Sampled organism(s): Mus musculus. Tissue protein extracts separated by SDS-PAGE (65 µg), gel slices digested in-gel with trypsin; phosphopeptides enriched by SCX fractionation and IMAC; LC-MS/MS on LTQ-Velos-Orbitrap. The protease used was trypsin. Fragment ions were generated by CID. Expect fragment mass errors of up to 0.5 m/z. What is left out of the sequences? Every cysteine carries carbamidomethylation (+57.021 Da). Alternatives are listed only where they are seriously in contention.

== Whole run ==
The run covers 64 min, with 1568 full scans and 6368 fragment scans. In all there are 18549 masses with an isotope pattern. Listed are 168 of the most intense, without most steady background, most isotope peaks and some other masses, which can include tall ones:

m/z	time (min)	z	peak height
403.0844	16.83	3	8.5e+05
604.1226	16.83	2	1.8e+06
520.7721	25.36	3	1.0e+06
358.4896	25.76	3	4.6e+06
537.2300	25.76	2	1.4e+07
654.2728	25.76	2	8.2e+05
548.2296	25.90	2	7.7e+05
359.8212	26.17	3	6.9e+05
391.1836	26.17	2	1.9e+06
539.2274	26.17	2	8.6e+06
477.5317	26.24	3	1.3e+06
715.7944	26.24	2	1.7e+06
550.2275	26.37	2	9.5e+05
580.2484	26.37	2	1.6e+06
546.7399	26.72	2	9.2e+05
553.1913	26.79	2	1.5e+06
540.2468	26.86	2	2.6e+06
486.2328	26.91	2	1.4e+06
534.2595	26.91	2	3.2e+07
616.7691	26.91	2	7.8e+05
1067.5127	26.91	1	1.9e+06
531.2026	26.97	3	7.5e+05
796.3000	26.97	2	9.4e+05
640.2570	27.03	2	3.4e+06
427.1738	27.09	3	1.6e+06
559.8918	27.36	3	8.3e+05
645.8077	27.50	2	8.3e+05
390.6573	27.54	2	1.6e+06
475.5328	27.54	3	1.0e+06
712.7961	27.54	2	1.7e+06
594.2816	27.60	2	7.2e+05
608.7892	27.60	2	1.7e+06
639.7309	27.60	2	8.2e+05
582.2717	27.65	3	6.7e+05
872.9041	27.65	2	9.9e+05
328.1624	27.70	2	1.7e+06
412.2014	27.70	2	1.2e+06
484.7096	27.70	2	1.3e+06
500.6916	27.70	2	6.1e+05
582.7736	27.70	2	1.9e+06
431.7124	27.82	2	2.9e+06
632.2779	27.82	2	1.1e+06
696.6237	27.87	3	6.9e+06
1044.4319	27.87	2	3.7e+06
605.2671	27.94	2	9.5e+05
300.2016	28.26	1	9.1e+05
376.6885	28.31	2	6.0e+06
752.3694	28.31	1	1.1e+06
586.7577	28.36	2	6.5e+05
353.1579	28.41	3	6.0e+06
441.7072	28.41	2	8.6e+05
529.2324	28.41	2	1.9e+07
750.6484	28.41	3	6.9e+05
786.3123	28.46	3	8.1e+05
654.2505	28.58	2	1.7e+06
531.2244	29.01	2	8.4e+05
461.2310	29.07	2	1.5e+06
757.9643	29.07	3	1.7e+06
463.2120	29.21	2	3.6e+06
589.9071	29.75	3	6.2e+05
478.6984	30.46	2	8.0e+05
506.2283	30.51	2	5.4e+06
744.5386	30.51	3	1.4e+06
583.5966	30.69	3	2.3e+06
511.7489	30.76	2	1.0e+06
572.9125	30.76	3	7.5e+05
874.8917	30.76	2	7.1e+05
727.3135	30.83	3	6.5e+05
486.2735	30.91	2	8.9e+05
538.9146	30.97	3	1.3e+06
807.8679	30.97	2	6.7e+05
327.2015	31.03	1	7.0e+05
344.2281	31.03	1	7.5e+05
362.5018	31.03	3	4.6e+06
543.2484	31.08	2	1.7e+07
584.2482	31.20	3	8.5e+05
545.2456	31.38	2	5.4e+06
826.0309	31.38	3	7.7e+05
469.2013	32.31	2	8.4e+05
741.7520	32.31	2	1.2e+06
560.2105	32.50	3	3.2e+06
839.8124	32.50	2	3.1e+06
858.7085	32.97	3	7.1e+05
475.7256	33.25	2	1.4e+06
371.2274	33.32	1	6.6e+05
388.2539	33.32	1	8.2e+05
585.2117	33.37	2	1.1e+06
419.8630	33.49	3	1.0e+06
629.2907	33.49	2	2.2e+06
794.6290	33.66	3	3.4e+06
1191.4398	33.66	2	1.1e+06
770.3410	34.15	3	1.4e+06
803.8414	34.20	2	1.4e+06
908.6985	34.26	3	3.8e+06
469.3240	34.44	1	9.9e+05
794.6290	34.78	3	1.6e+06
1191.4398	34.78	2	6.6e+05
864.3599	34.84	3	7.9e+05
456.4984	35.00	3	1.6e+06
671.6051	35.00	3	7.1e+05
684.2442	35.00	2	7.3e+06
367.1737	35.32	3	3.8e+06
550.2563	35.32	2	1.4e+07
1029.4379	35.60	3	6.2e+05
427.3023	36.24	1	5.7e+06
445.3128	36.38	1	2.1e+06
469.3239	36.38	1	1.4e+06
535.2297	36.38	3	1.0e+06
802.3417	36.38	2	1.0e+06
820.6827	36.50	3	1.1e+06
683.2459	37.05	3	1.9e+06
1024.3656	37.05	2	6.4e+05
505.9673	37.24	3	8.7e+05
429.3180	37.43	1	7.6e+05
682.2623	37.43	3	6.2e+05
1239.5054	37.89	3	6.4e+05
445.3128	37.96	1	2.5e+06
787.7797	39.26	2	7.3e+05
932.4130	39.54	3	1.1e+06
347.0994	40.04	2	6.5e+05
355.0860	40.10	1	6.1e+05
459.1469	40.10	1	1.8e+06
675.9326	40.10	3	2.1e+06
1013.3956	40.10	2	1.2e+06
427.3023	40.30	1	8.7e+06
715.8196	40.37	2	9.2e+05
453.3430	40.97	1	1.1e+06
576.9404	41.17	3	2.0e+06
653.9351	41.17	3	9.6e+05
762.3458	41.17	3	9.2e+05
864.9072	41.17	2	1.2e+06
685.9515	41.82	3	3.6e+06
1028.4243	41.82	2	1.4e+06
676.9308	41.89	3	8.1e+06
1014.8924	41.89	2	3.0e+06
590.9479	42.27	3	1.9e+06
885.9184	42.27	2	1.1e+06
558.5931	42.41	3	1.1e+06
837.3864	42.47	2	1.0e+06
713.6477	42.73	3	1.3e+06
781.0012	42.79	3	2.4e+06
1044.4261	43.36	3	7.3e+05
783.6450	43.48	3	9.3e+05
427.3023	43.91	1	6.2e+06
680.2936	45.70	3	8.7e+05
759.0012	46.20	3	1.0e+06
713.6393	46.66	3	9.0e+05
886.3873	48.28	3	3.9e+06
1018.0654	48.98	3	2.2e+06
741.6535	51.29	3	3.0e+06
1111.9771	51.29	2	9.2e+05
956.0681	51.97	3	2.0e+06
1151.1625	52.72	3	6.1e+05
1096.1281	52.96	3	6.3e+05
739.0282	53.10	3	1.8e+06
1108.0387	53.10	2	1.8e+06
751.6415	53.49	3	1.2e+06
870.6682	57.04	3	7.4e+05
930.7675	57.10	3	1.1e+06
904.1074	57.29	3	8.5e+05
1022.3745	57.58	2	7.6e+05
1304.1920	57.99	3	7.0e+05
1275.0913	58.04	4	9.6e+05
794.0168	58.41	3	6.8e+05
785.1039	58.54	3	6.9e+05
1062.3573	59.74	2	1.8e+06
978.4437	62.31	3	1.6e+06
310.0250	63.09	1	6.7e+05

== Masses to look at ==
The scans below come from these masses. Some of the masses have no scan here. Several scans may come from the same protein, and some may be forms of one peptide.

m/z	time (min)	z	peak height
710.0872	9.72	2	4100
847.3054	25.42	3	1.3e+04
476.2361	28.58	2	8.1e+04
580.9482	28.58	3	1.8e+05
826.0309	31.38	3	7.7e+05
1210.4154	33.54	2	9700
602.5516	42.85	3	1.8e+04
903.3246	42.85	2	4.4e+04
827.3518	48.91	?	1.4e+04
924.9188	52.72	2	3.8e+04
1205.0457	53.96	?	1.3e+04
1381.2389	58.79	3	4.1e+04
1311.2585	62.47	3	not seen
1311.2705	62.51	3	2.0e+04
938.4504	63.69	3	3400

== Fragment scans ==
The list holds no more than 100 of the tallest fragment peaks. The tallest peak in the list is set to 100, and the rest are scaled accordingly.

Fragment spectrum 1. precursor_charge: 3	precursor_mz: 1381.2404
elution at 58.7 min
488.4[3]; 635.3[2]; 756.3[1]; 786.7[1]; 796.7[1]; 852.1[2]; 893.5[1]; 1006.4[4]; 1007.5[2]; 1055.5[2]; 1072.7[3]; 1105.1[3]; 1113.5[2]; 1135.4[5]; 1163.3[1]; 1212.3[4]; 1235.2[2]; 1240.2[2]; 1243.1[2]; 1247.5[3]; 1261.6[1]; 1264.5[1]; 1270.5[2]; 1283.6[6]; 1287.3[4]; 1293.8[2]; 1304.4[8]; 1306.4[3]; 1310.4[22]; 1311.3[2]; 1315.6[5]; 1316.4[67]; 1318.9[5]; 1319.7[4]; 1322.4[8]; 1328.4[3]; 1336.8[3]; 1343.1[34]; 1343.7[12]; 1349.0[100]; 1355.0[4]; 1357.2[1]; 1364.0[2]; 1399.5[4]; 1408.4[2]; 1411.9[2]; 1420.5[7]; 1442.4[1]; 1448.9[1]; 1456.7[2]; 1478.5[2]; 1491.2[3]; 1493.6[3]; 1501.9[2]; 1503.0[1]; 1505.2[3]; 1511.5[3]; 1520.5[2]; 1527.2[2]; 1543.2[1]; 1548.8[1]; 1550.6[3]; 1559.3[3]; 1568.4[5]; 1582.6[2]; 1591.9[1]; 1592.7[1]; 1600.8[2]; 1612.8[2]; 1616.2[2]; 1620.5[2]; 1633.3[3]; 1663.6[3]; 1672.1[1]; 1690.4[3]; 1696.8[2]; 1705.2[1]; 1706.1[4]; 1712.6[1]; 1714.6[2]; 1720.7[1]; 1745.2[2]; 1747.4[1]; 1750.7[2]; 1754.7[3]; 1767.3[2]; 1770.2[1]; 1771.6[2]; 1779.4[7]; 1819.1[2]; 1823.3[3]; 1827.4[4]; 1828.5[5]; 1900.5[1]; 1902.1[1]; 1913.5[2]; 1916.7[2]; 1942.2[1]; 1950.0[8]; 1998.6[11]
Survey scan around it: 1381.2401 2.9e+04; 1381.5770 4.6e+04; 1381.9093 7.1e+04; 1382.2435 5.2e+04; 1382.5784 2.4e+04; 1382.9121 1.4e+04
Identified fragments: y4 = 488.4, y8 = 1006.4, y10 +LQ = 1247.5, y22²⁺ = 1420.5, y26²⁺ = 1663.6, y32³⁺ = 1343.1, b21²⁺ = 1318.9, b32²⁺ = 1998.6, y20-H2O²⁺ = 1283.6, y24-H3PO4²⁺ = 1493.6, y25-H3PO4²⁺ = 1550.6, b23-H3PO4²⁺ = 1399.5, b30-H3PO4²⁺ = 1827.4, b21-NH3²⁺ or b21-H2O²⁺ = 1310.4, precursor-H3PO4³⁺ = 1349.0, y8 M+1 = 1007.5
Likeliest peptide: NAS[Phospho]TSFQELEDKKELS[Phospho]EES[Phospho]EDEELQLEEFPMLK
Reliability: 30%
Competing matches: NASTS[Phospho]FQELEDKKELS[Phospho]EES[Phospho]EDEELQLEEFPMLK (25%); NAST[Phospho]SFQELEDKKELS[Phospho]EES[Phospho]EDEELQLEEFPMLK (15%); NAS[Phospho]TS[Phospho]FQELEDKKELSEES[Phospho]EDEELQLEEFPMLK (10%)

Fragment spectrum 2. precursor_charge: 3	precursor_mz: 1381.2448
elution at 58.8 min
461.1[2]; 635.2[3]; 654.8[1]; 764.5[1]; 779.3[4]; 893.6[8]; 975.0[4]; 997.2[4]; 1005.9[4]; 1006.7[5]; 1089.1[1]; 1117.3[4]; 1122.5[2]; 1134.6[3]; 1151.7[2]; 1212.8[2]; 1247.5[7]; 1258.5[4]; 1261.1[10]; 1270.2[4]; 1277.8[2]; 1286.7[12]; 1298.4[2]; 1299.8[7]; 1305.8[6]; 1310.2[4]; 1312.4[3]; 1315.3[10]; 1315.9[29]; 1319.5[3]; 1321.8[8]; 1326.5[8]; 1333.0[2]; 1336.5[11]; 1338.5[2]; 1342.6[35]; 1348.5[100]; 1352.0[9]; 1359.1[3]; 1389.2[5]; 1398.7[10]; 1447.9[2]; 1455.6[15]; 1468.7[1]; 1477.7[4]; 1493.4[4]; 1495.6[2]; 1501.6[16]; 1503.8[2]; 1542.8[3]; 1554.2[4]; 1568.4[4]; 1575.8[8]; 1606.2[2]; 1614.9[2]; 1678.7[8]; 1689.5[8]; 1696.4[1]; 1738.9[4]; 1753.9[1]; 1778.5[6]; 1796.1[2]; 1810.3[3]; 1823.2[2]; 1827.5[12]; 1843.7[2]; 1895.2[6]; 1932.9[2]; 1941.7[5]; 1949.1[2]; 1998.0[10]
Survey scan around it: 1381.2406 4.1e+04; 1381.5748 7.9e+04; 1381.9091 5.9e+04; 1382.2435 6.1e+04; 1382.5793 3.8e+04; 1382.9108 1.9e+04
Identified fragments: y5 = 635.2, y7 +EE = 893.6, y8 +L = 1006.7, y9 +Q = 1134.6, y24²⁺ = 1542.8, y30²⁺ = 1895.2, b31²⁺ = 1941.7, b32²⁺ +L = 1998.0, y18-H3PO4²⁺ = 1122.5, y26-H3PO4²⁺ = 1614.9, y27-H3PO4²⁺ = 1678.7, b20-H3PO4²⁺ = 1212.8, b21-H3PO4²⁺ = 1270.2, b24-H3PO4²⁺ = 1455.6, b29-H3PO4²⁺ = 1778.5, b30-H3PO4²⁺ = 1827.5, b32-H2O³⁺ = 1326.5, precursor-H3PO4³⁺ = 1348.5
Likeliest peptide: NAS[Phospho]TSFQELEDKKELS[Phospho]EES[Phospho]EDEELQLEEFPMLK
Reliability: 55%
Competing matches: NASTS[Phospho]FQELEDKKELS[Phospho]EES[Phospho]EDEELQLEEFPMLK (20%); NAST[Phospho]SFQELEDKKELS[Phospho]EES[Phospho]EDEELQLEEFPMLK (15%)

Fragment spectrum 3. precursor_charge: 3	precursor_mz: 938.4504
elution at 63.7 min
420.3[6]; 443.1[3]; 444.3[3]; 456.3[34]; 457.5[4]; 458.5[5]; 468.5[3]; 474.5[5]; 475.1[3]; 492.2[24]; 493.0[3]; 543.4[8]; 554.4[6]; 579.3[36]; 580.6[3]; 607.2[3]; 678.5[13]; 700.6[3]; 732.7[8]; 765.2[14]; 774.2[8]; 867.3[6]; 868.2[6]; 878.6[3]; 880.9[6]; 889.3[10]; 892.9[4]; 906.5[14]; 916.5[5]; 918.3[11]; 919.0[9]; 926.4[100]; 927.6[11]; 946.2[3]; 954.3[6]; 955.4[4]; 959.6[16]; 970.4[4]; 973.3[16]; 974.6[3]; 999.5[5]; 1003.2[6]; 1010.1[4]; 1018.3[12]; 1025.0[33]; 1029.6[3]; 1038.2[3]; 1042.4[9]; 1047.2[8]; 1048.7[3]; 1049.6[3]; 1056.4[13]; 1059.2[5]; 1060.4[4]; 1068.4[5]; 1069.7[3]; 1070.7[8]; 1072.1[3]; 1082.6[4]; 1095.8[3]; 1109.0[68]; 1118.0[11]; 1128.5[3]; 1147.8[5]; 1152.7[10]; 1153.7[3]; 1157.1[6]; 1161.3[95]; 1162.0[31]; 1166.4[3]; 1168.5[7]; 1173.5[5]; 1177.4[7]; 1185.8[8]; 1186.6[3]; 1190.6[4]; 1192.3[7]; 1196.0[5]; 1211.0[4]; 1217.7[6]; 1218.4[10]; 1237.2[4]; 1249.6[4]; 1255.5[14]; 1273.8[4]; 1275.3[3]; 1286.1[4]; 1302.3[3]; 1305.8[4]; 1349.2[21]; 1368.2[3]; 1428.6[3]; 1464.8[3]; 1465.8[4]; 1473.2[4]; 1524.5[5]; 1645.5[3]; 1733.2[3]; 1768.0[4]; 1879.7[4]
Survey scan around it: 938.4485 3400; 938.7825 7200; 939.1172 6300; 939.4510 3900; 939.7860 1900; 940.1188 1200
Identified fragments: y4 = 492.2, y5 +S = 579.3, y7 +SV = 765.2, y14 = 1464.8, y14²⁺ = 732.7, y20²⁺ = 1056.4, y22²⁺ +FL = 1185.8, b4 = 443.1, b7 +FLA = 774.2, b9 +DE = 1018.3, b11 +EA = 1218.4, b19²⁺ = 1025.0, b20²⁺ +S = 1068.4, b21²⁺ +V = 1118.0, b22²⁺ +S = 1161.3, b24²⁺ +ST = 1255.5, y11-NH3 = 1166.4, y20-H2O²⁺ = 1047.2, b18-H2O²⁺ = 959.6, b21-H2O²⁺ = 1109.0, b22-H2O²⁺ = 1152.7, b8 or b16²⁺ = 889.3, y4 M+1 = 493.0
Likeliest peptide: DQAQFLADEEAMPALFSALSVSSTER
Reliability: 99%
Competing matches: none close

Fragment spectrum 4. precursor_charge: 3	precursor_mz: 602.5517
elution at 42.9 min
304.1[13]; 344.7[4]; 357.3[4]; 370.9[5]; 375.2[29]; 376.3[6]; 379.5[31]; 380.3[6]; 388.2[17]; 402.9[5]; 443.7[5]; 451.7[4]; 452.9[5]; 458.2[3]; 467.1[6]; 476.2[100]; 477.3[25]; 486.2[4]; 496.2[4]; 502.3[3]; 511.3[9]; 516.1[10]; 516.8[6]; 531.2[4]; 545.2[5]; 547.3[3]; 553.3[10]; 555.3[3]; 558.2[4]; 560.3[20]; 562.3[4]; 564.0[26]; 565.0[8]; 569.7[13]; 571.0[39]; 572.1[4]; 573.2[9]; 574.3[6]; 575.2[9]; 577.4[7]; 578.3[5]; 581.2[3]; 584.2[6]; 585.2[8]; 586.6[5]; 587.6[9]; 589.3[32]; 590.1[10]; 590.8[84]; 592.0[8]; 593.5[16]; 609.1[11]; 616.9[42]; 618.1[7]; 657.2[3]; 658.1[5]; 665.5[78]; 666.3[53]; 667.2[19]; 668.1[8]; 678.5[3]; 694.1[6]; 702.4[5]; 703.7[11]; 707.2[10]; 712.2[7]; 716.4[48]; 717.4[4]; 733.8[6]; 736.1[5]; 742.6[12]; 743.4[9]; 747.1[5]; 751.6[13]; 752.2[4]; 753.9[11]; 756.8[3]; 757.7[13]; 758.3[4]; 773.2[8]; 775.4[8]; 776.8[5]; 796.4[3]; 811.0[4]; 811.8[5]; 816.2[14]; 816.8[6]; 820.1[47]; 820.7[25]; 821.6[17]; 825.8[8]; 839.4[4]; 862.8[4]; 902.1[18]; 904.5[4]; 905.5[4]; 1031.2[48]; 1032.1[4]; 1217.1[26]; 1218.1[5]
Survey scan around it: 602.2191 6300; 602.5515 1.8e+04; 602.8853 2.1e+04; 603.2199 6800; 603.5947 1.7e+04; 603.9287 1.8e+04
Identified fragments: y2 +ER = 304.1, y3 +A = 375.2, y4 +T = 476.2, y5 +L = 589.3, y6 +W = 775.4, y6²⁺ = 388.2, y7 +E = 904.5, y7²⁺ = 452.9, y9²⁺ +DE = 575.2, b5 = 658.1, b6 +D = 773.2, b7 +E = 902.1, b7²⁺ = 451.7, b8 +E = 1031.2, b8²⁺ = 516.1, b9²⁺ +W = 609.1, b10²⁺ +L = 665.5, b11²⁺ +T = 716.4, b12²⁺ +A = 751.6, b13²⁺ +E = 816.2, y4-H2O = 458.2, y6-NH3 = 758.3, b8-H3PO4²⁺ = 467.1, b9-H3PO4²⁺ = 560.3, b10-H3PO4²⁺ = 616.9, b11-H2O²⁺ = 707.2, y3 M+1 = 376.3, y4 M+1 = 477.3, b8 M+1 = 1032.1
Likeliest peptide: HGS[Phospho]S[Phospho]EDEEWLTAER
Reliability: 99%
Competing matches: none close

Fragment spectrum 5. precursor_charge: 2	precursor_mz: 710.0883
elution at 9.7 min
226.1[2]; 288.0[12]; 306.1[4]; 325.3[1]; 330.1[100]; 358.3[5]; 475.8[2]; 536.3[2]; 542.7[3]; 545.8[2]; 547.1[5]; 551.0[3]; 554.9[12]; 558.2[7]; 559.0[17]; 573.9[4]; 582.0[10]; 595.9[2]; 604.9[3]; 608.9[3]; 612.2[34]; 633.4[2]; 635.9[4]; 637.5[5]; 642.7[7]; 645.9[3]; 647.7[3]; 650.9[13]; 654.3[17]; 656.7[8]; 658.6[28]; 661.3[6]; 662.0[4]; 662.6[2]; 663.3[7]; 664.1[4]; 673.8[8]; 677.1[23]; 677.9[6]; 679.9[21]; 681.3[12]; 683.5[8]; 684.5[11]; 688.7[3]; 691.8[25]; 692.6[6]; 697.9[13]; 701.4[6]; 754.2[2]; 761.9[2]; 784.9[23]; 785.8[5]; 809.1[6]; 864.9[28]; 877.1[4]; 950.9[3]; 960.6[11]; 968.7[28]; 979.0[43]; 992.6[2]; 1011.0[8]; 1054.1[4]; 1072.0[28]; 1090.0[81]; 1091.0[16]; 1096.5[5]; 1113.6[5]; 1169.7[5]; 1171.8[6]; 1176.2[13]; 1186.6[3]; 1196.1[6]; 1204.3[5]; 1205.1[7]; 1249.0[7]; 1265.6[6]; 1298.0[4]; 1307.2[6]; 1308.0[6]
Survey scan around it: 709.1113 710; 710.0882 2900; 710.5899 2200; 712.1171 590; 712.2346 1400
Identified fragments: no assignments
Likeliest peptide: no peptide assigned

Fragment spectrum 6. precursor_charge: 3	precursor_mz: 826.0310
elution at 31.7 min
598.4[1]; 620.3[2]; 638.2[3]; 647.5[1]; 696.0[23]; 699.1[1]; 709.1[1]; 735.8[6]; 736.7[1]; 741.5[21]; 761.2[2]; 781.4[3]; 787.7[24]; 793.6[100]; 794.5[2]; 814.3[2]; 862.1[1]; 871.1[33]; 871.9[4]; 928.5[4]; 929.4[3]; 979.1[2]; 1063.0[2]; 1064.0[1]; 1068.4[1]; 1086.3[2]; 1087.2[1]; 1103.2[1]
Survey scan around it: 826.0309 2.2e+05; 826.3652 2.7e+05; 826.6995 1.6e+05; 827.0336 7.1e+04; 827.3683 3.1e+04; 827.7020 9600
Identified fragments: y12²⁺ = 696.0, y16²⁺ = 871.1, y17²⁺ +D = 928.5, y21³⁺ = 741.5, b11 = 1086.3, precursor-H3PO4³⁺ = 793.6, b11 M+1 = 1087.2
Likeliest peptide: SS[Phospho]PPATDPGPVPSS[Phospho]PSQEPPTKR
Reliability: 45%
Competing matches: SS[Phospho]PPATDPGPVPS[Phospho]SPSQEPPTKR (15%); SS[Phospho]PPATDPGPVPSSPS[Phospho]QEPPTKR (10%); S[Phospho]SPPATDPGPVPSS[Phospho]PSQEPPTKR (10%)

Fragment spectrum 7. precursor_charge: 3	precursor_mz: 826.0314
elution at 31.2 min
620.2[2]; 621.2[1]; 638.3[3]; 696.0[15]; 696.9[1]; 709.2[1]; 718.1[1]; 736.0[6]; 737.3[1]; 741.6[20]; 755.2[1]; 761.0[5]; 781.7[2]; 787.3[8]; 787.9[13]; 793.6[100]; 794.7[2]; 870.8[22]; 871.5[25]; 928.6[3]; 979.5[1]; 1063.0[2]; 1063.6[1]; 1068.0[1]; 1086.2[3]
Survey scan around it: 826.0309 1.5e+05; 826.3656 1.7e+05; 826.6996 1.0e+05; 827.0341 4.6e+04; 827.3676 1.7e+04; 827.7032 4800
Identified fragments: y12²⁺ = 696.0, y16²⁺ = 870.8, y17²⁺ +D = 928.6, y21³⁺ = 741.6, b7 = 736.0, b11 = 1086.2, precursor-H3PO4³⁺ = 793.6
Likeliest peptide: SS[Phospho]PPATDPGPVPSS[Phospho]PSQEPPTKR
Reliability: 30%
Competing matches: SS[Phospho]PPATDPGPVPSSPSQEPPT[Phospho]KR (5%); SS[Phospho]PPATDPGPVPS[Phospho]SPSQEPPTKR (5%); SS[Phospho]PPATDPGPVPSSPS[Phospho]QEPPTKR (5%)

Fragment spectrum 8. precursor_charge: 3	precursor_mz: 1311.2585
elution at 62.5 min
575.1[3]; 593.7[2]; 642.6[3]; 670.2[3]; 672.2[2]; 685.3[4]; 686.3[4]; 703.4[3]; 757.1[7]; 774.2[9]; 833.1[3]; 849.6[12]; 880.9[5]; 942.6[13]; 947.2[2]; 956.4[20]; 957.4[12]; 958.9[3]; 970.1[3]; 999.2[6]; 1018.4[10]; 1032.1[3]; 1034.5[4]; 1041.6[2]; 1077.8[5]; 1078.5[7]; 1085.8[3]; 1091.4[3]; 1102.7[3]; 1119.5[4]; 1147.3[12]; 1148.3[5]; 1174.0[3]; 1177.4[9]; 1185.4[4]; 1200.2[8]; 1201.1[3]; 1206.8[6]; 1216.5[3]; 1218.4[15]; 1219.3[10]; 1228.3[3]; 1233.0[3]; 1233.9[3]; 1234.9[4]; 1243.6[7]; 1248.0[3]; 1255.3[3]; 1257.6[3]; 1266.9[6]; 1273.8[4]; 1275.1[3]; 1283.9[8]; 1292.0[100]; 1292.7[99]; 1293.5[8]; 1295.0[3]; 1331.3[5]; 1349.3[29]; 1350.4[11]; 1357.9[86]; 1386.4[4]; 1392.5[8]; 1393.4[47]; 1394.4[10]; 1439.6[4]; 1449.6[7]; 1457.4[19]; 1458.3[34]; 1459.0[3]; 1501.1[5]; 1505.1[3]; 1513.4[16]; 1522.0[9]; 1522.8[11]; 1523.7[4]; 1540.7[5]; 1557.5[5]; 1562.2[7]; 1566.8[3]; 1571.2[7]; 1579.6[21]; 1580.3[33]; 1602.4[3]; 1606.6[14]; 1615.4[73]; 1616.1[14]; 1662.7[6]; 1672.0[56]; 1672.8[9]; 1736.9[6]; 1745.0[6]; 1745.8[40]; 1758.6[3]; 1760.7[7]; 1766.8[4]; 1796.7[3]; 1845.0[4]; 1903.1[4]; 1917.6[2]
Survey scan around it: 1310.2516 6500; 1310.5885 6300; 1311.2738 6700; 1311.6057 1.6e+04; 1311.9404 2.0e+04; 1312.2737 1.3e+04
Against scan 3, this peptide measures about 1118.42 Da heavier. The peaks in common include scan 3's b7, b9 and b11. Shifted by that mass, divided by the ion's charge: scan 3's y14²⁺ to 1292.0 (y24²⁺ here), y20²⁺ to 1615.4 (y30²⁺ here).
Identified fragments: y9 = 956.4, y16 = 1796.7, y17²⁺ +S = 942.6, y19²⁺ +AL = 1034.5, y24²⁺ = 1292.0, y25²⁺ +M = 1357.9, y26²⁺ +A = 1393.4, y27²⁺ +E = 1457.4, y28²⁺ +E = 1522.0, y29²⁺ +D = 1579.6, y30²⁺ +A = 1615.4, y31²⁺ +L = 1672.0, b6 = 703.4, b7 +A = 774.2, b9 +DE = 1018.4, b10 +E = 1147.3, b11 +A = 1218.4, y28-H2O²⁺ = 1513.4, b6-H2O = 685.3, b27-H3PO4²⁺ = 1439.6, y15²⁺ or y16-H3PO4²⁺ = 849.6, y9 M+1 = 957.4, b10 M+1 = 1148.3, b11 M+1 = 1219.3
Likeliest peptide: DQAQFLADEEAMPALFSALSVSSTERT[Phospho]PPSSSEQPK
Reliability: 75%
Competing matches: none close

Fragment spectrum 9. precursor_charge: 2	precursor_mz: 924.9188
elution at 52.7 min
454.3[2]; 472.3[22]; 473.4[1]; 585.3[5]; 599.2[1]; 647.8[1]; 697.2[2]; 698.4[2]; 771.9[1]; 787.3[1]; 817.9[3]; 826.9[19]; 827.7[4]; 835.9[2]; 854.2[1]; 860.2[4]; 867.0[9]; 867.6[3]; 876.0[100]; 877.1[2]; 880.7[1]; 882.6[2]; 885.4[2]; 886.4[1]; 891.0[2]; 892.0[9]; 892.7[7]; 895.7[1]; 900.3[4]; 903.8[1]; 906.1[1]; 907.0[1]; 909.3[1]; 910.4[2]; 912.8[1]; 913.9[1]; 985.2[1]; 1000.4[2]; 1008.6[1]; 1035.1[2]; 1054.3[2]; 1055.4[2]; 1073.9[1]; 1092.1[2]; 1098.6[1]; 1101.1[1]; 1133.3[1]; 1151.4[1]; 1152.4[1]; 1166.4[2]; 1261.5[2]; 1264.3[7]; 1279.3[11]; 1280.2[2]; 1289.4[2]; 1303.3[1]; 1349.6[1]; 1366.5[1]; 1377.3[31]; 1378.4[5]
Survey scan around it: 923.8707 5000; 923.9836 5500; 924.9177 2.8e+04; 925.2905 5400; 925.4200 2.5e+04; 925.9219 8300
Identified fragments: y4 = 472.3, y5 +L = 585.3, y6 +L = 698.4, y7 +E = 827.7, b11 = 1264.3, b12 +L = 1377.3, y10-H3PO4 = 1054.3, b6-H3PO4 = 599.2, b11-H3PO4 = 1166.4, b12-H3PO4 = 1279.3, precursor-H3PO4²⁺ = 876.0, y4 M+1 = 473.4, y10-H3PO4 M+1 = 1055.4, b12-H3PO4 M+1 = 1280.2, b12 M+1 = 1378.4
Likeliest peptide: [Gln->pyro-Glu]-QPAS[Phospho]LHGST[Phospho]ELLPLSR
Reliability: 60%
Competing matches: [Gln->pyro-Glu]-QPAS[Phospho]LHGS[Phospho]TELLPLSR (35%)

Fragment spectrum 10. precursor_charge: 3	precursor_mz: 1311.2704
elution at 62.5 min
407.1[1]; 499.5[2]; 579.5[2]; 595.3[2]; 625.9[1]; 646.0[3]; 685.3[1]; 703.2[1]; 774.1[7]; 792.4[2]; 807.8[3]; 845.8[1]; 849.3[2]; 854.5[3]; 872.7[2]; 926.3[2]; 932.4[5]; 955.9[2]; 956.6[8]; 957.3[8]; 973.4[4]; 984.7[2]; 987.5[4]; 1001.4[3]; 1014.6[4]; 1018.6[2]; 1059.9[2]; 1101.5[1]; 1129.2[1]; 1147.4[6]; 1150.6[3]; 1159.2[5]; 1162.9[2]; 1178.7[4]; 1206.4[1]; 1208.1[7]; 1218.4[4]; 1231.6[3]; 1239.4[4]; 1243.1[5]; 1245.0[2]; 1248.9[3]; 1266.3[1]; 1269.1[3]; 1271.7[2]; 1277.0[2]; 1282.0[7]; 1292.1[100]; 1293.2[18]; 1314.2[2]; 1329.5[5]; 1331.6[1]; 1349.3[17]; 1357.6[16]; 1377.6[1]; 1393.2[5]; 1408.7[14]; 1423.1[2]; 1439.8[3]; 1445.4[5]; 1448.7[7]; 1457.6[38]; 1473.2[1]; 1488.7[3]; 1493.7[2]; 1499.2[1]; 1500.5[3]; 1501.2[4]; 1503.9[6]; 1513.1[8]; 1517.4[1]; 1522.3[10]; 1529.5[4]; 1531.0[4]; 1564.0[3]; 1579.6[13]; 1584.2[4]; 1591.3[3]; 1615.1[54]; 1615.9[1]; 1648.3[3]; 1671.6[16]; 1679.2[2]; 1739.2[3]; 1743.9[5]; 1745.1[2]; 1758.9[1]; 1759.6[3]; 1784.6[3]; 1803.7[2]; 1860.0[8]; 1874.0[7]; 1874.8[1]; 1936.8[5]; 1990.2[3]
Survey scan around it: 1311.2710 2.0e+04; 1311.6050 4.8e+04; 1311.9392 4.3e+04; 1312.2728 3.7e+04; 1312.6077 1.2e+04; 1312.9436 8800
Identified fragments: y9 = 956.6, y22²⁺ = 1208.1, y24²⁺ +PA = 1292.1, y25²⁺ +M = 1357.6, y26²⁺ +A = 1393.2, y27²⁺ +E = 1457.6, y28²⁺ +E = 1522.3, y29²⁺ +D = 1579.6, y30²⁺ +A = 1615.1, y31²⁺ +L = 1671.6, b7 = 774.1, b10 +DEE = 1147.4, b11 +A = 1218.4, b12 +M = 1349.3, y24-H3PO4²⁺ = 1243.1, y27-H3PO4²⁺ = 1408.7, y35-H3PO4²⁺ = 1860.0, b14-NH3 = 1500.5, b16-H2O = 1759.6, b27-H3PO4²⁺ = 1439.8
Likeliest peptide: DQAQFLADEEAMPALFSALSVSSTERT[Phospho]PPSSSEQPK
Reliability: 20%
Competing matches: DQAQFLADEEAMPALFSALSVSS[Phospho]TERTPPSSSEQPK (20%); DQAQFLADEEAMPALFSALSVS[Phospho]STERTPPSSSEQPK (15%); DQAQFLADEEAMPALFS[Phospho]ALSVSSTERTPPSSSEQPK (15%)

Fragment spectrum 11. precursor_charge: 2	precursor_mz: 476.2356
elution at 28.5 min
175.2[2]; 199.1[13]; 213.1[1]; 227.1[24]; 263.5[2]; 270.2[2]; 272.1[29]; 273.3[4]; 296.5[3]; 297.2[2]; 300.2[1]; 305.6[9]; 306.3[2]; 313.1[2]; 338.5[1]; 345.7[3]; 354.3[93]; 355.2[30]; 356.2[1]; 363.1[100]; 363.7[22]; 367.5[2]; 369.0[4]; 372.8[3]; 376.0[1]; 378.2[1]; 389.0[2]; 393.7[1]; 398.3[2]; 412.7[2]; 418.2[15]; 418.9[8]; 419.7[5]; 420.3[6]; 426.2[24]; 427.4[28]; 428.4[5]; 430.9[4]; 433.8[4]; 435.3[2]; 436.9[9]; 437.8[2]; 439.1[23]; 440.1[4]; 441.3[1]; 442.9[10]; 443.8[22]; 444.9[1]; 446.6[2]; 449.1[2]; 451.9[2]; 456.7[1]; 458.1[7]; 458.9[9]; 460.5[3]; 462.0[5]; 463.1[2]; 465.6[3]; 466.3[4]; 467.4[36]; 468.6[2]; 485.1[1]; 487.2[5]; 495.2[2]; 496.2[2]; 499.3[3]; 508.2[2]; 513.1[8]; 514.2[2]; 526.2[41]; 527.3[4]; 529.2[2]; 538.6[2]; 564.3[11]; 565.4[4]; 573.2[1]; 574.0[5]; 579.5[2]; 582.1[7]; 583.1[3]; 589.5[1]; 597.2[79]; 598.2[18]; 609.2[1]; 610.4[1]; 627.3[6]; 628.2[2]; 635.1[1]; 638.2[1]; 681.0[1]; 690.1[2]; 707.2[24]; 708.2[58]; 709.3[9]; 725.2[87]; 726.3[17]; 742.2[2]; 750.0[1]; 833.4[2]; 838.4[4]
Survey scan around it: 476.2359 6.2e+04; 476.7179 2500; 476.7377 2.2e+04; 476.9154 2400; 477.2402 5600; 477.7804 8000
Identified fragments: y1 +R = 175.2, y2 +P = 272.1, y3 +S[Phospho] = 439.1, y4 +S = 526.2, y5 +A = 597.2, y6 +Q = 725.2, y6²⁺ = 363.1, y7 +L = 838.4, b2 +LL = 227.1, b3 +Q = 355.2, b4 +A = 426.2, b5 +S = 513.1, y5-H3PO4 = 499.3, y6-H3PO4 = 627.3, y6-H2O = 707.2, y6-NH3 = 708.2, y6-H2O²⁺ = 354.3, b5-H2O = 495.2, b5-NH3 = 496.2, b6-H3PO4 = 582.1, a2 = 199.1, precursor-H3PO4²⁺ = 427.4, precursor-H2O²⁺ = 467.4, b3 M+1 = 356.2, y3 M+1 = 440.1, b5 M+1 = 514.2, y4 M+1 = 527.3, b6-H3PO4 M+1 = 583.1, y5 M+1 = 598.2, y6-H3PO4 M+1 = 628.2, y6-NH3 M+1 = 709.3, y6 M+1 = 726.3
Likeliest peptide: LLQASS[Phospho]PR
Reliability: 99%
Competing matches: none close

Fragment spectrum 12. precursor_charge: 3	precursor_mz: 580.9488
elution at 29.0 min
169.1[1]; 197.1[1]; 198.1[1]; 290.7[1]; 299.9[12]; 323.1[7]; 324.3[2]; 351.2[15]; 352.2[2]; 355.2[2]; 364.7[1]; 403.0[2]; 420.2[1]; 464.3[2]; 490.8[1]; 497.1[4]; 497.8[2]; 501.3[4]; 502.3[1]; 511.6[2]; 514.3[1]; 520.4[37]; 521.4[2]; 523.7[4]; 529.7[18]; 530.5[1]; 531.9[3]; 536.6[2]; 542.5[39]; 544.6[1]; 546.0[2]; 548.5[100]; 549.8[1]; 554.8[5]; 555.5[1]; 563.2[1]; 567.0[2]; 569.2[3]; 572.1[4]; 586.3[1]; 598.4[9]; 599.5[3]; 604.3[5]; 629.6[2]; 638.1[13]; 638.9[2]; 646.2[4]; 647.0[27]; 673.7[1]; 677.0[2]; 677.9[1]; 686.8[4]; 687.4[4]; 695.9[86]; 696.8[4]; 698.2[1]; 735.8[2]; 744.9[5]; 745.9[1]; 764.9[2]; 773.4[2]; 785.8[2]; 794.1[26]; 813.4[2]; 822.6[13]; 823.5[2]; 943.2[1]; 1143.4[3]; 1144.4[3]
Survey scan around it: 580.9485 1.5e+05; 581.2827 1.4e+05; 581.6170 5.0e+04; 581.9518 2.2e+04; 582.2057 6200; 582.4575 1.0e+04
Identified fragments: y4 = 501.3, y5 +P = 598.4, y5²⁺ = 299.9, y9²⁺ = 520.4, y12²⁺ +PSS[Phospho] = 695.9, y14²⁺ +PV = 794.1, y14³⁺ = 529.7, y15²⁺ +G = 822.6, b4 = 351.2, b11 = 1143.4, y10-H3PO4²⁺ = 554.8, y12-H2O²⁺ = 686.8, y14-H3PO4²⁺ = 744.9, y15-H3PO4²⁺ = 773.4, b7-H3PO4 = 604.3, y12-H3PO4²⁺ or y11²⁺ = 647.0, precursor-H3PO4³⁺ = 548.5, b4 M+1 = 352.2, y4 M+1 = 502.3, y5 M+1 = 599.5
Likeliest peptide: PGPVPSS[Phospho]PSQEPPTKR
Reliability: 90%
Competing matches: PGPVPS[Phospho]SPSQEPPTKR (10%)

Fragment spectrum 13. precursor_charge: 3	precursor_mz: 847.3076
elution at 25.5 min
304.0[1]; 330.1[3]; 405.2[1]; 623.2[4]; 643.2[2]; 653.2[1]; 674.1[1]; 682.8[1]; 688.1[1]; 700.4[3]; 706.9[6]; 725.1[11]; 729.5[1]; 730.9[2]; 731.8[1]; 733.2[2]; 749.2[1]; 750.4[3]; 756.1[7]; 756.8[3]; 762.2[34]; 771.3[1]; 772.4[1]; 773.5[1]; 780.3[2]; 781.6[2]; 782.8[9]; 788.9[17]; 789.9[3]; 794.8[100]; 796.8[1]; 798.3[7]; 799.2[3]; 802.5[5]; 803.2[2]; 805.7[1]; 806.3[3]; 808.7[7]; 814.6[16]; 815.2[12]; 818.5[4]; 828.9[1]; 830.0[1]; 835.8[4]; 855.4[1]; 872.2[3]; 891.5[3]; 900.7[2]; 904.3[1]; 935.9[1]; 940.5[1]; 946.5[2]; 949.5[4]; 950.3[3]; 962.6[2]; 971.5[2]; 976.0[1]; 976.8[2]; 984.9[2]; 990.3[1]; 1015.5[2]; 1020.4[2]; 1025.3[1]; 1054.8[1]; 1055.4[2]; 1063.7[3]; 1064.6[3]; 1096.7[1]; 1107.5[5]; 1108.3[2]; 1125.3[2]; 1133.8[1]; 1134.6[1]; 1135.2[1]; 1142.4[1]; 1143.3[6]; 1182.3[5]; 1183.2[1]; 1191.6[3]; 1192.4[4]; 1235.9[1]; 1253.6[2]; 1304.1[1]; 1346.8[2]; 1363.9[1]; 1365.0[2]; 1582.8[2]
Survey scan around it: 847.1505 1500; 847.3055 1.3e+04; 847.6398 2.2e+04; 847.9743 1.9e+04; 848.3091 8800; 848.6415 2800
Identified fragments: y12²⁺ = 730.9, y16²⁺ = 949.5, y17²⁺ +A = 984.9, y18²⁺ +A = 1020.4, y20²⁺ +SS = 1107.5, y22²⁺ +PA = 1191.6, y22³⁺ = 794.8, b9 = 700.4, b10 +D = 815.2, y13-H3PO4²⁺ = 750.4, y18-H3PO4²⁺ = 971.5, y22-H2O³⁺ = 788.9, y21³⁺ or y22-H3PO4³⁺ = 762.2
Likeliest peptide: SAPASSAAGDQHS[Phospho]QGSCSS[Phospho]DSTER
Reliability: 20%
Competing matches: SAPASSAAGDQHS[Phospho]QGS[Phospho]CSSDSTER (20%); SAPASSAAGDQHS[Phospho]QGSCS[Phospho]SDSTER (15%); SAPASSAAGDQHSQGS[Phospho]CSS[Phospho]DSTER (10%)

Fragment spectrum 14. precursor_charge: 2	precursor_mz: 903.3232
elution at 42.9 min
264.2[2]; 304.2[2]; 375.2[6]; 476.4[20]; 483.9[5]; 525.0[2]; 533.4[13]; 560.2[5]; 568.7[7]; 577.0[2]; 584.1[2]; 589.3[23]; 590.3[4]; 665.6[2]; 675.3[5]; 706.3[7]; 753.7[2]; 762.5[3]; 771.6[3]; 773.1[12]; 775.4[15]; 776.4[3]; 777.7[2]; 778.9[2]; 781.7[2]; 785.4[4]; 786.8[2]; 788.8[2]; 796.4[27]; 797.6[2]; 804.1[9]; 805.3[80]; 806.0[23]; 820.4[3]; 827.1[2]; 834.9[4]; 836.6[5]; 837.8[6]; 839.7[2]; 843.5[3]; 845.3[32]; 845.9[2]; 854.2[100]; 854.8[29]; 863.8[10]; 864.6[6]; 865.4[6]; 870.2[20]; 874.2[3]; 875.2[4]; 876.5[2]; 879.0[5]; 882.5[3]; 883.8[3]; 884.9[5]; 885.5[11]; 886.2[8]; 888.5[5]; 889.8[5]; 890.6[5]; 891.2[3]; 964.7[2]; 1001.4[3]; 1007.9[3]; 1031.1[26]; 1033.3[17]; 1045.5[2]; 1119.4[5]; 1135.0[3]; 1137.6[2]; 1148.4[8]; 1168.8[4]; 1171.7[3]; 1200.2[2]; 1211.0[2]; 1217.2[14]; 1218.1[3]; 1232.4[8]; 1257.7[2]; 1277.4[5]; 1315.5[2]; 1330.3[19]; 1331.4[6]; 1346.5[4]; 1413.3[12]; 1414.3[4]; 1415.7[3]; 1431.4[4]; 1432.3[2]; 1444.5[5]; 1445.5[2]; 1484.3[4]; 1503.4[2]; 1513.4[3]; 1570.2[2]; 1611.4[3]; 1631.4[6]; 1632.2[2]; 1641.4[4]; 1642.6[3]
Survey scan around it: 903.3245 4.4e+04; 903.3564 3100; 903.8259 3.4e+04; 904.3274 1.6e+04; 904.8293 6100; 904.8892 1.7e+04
Same neutral mass as scan 4, at another charge and at about the same time. Shared peaks include scan 4's b6, b8, y2, y3, y5 and y6.
Identified fragments: y2 +ER = 304.2, y3 +A = 375.2, y5 +LT = 589.3, y6 +W = 775.4, y8 +EE = 1033.3, y9 +D = 1148.4, y10 +E = 1277.4, y11 +S[Phospho] = 1444.5, y12 +S[Phospho] = 1611.4, y12²⁺ = 806.0, b6 = 773.1, b8 +EE = 1031.1, b9 +W = 1217.2, b10 +L = 1330.3, b11 +T = 1431.4, b13 +AE = 1631.4, y11-H3PO4 = 1346.5, y12-H3PO4 = 1513.4, b7-H3PO4 = 804.1, b10-H3PO4 = 1232.4, b11-H2O = 1413.3, precursor-H3PO4²⁺ = 854.2, y5 M+1 = 590.3, y6 M+1 = 776.4, b9 M+1 = 1218.1, b10 M+1 = 1331.4, b11-H2O M+1 = 1414.3, b11 M+1 = 1432.3, y11 M+1 = 1445.5
Likeliest peptide: HGS[Phospho]S[Phospho]EDEEWLTAER
Reliability: 99%
Competing matches: none close

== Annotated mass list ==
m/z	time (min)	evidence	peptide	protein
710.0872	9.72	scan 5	not assigned	-
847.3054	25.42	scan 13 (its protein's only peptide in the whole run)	SAPASSAAGDQHS[Phospho]QGSCSS[Phospho]DSTER (only a guess)	Yaf2, if the peptide is right (rests on one peptide)
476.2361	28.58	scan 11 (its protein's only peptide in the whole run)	LLQASS[Phospho]PR	Taf1c (rests on one peptide)
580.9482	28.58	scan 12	PGPVPSS[Phospho]PSQEPPTKR (site uncertain)	Ubxn1
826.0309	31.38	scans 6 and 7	SS[Phospho]PPATDPGPVPSS[Phospho]PSQEPPTKR (only a guess)	Ubxn1, if the peptide is right
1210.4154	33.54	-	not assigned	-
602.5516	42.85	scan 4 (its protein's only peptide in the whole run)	HGS[Phospho]S[Phospho]EDEEWLTAER	Usp9x (rests on one peptide)
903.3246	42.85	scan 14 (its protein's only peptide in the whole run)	HGS[Phospho]S[Phospho]EDEEWLTAER	Usp9x (rests on one peptide)
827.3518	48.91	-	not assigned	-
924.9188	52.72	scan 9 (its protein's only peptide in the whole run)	[Gln->pyro-Glu]-QPAS[Phospho]LHGST[Phospho]ELLPLSR (site uncertain)	Rabep2 (rests on one peptide)
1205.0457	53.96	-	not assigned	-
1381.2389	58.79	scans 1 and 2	NAS[Phospho]TSFQELEDKKELS[Phospho]EES[Phospho]EDEELQLEEFPMLK (site uncertain)	Dnajc2
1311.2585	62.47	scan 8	DQAQFLADEEAMPALFSALSVSSTERT[Phospho]PPSSSEQPK (uncertain)	Scml2, if the peptide is right
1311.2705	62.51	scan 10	DQAQFLADEEAMPALFSALSVSSTERT[Phospho]PPSSSEQPK (only a guess)	Scml2, if the peptide is right
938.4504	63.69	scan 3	DQAQFLADEEAMPALFSALSVSSTER	Scml2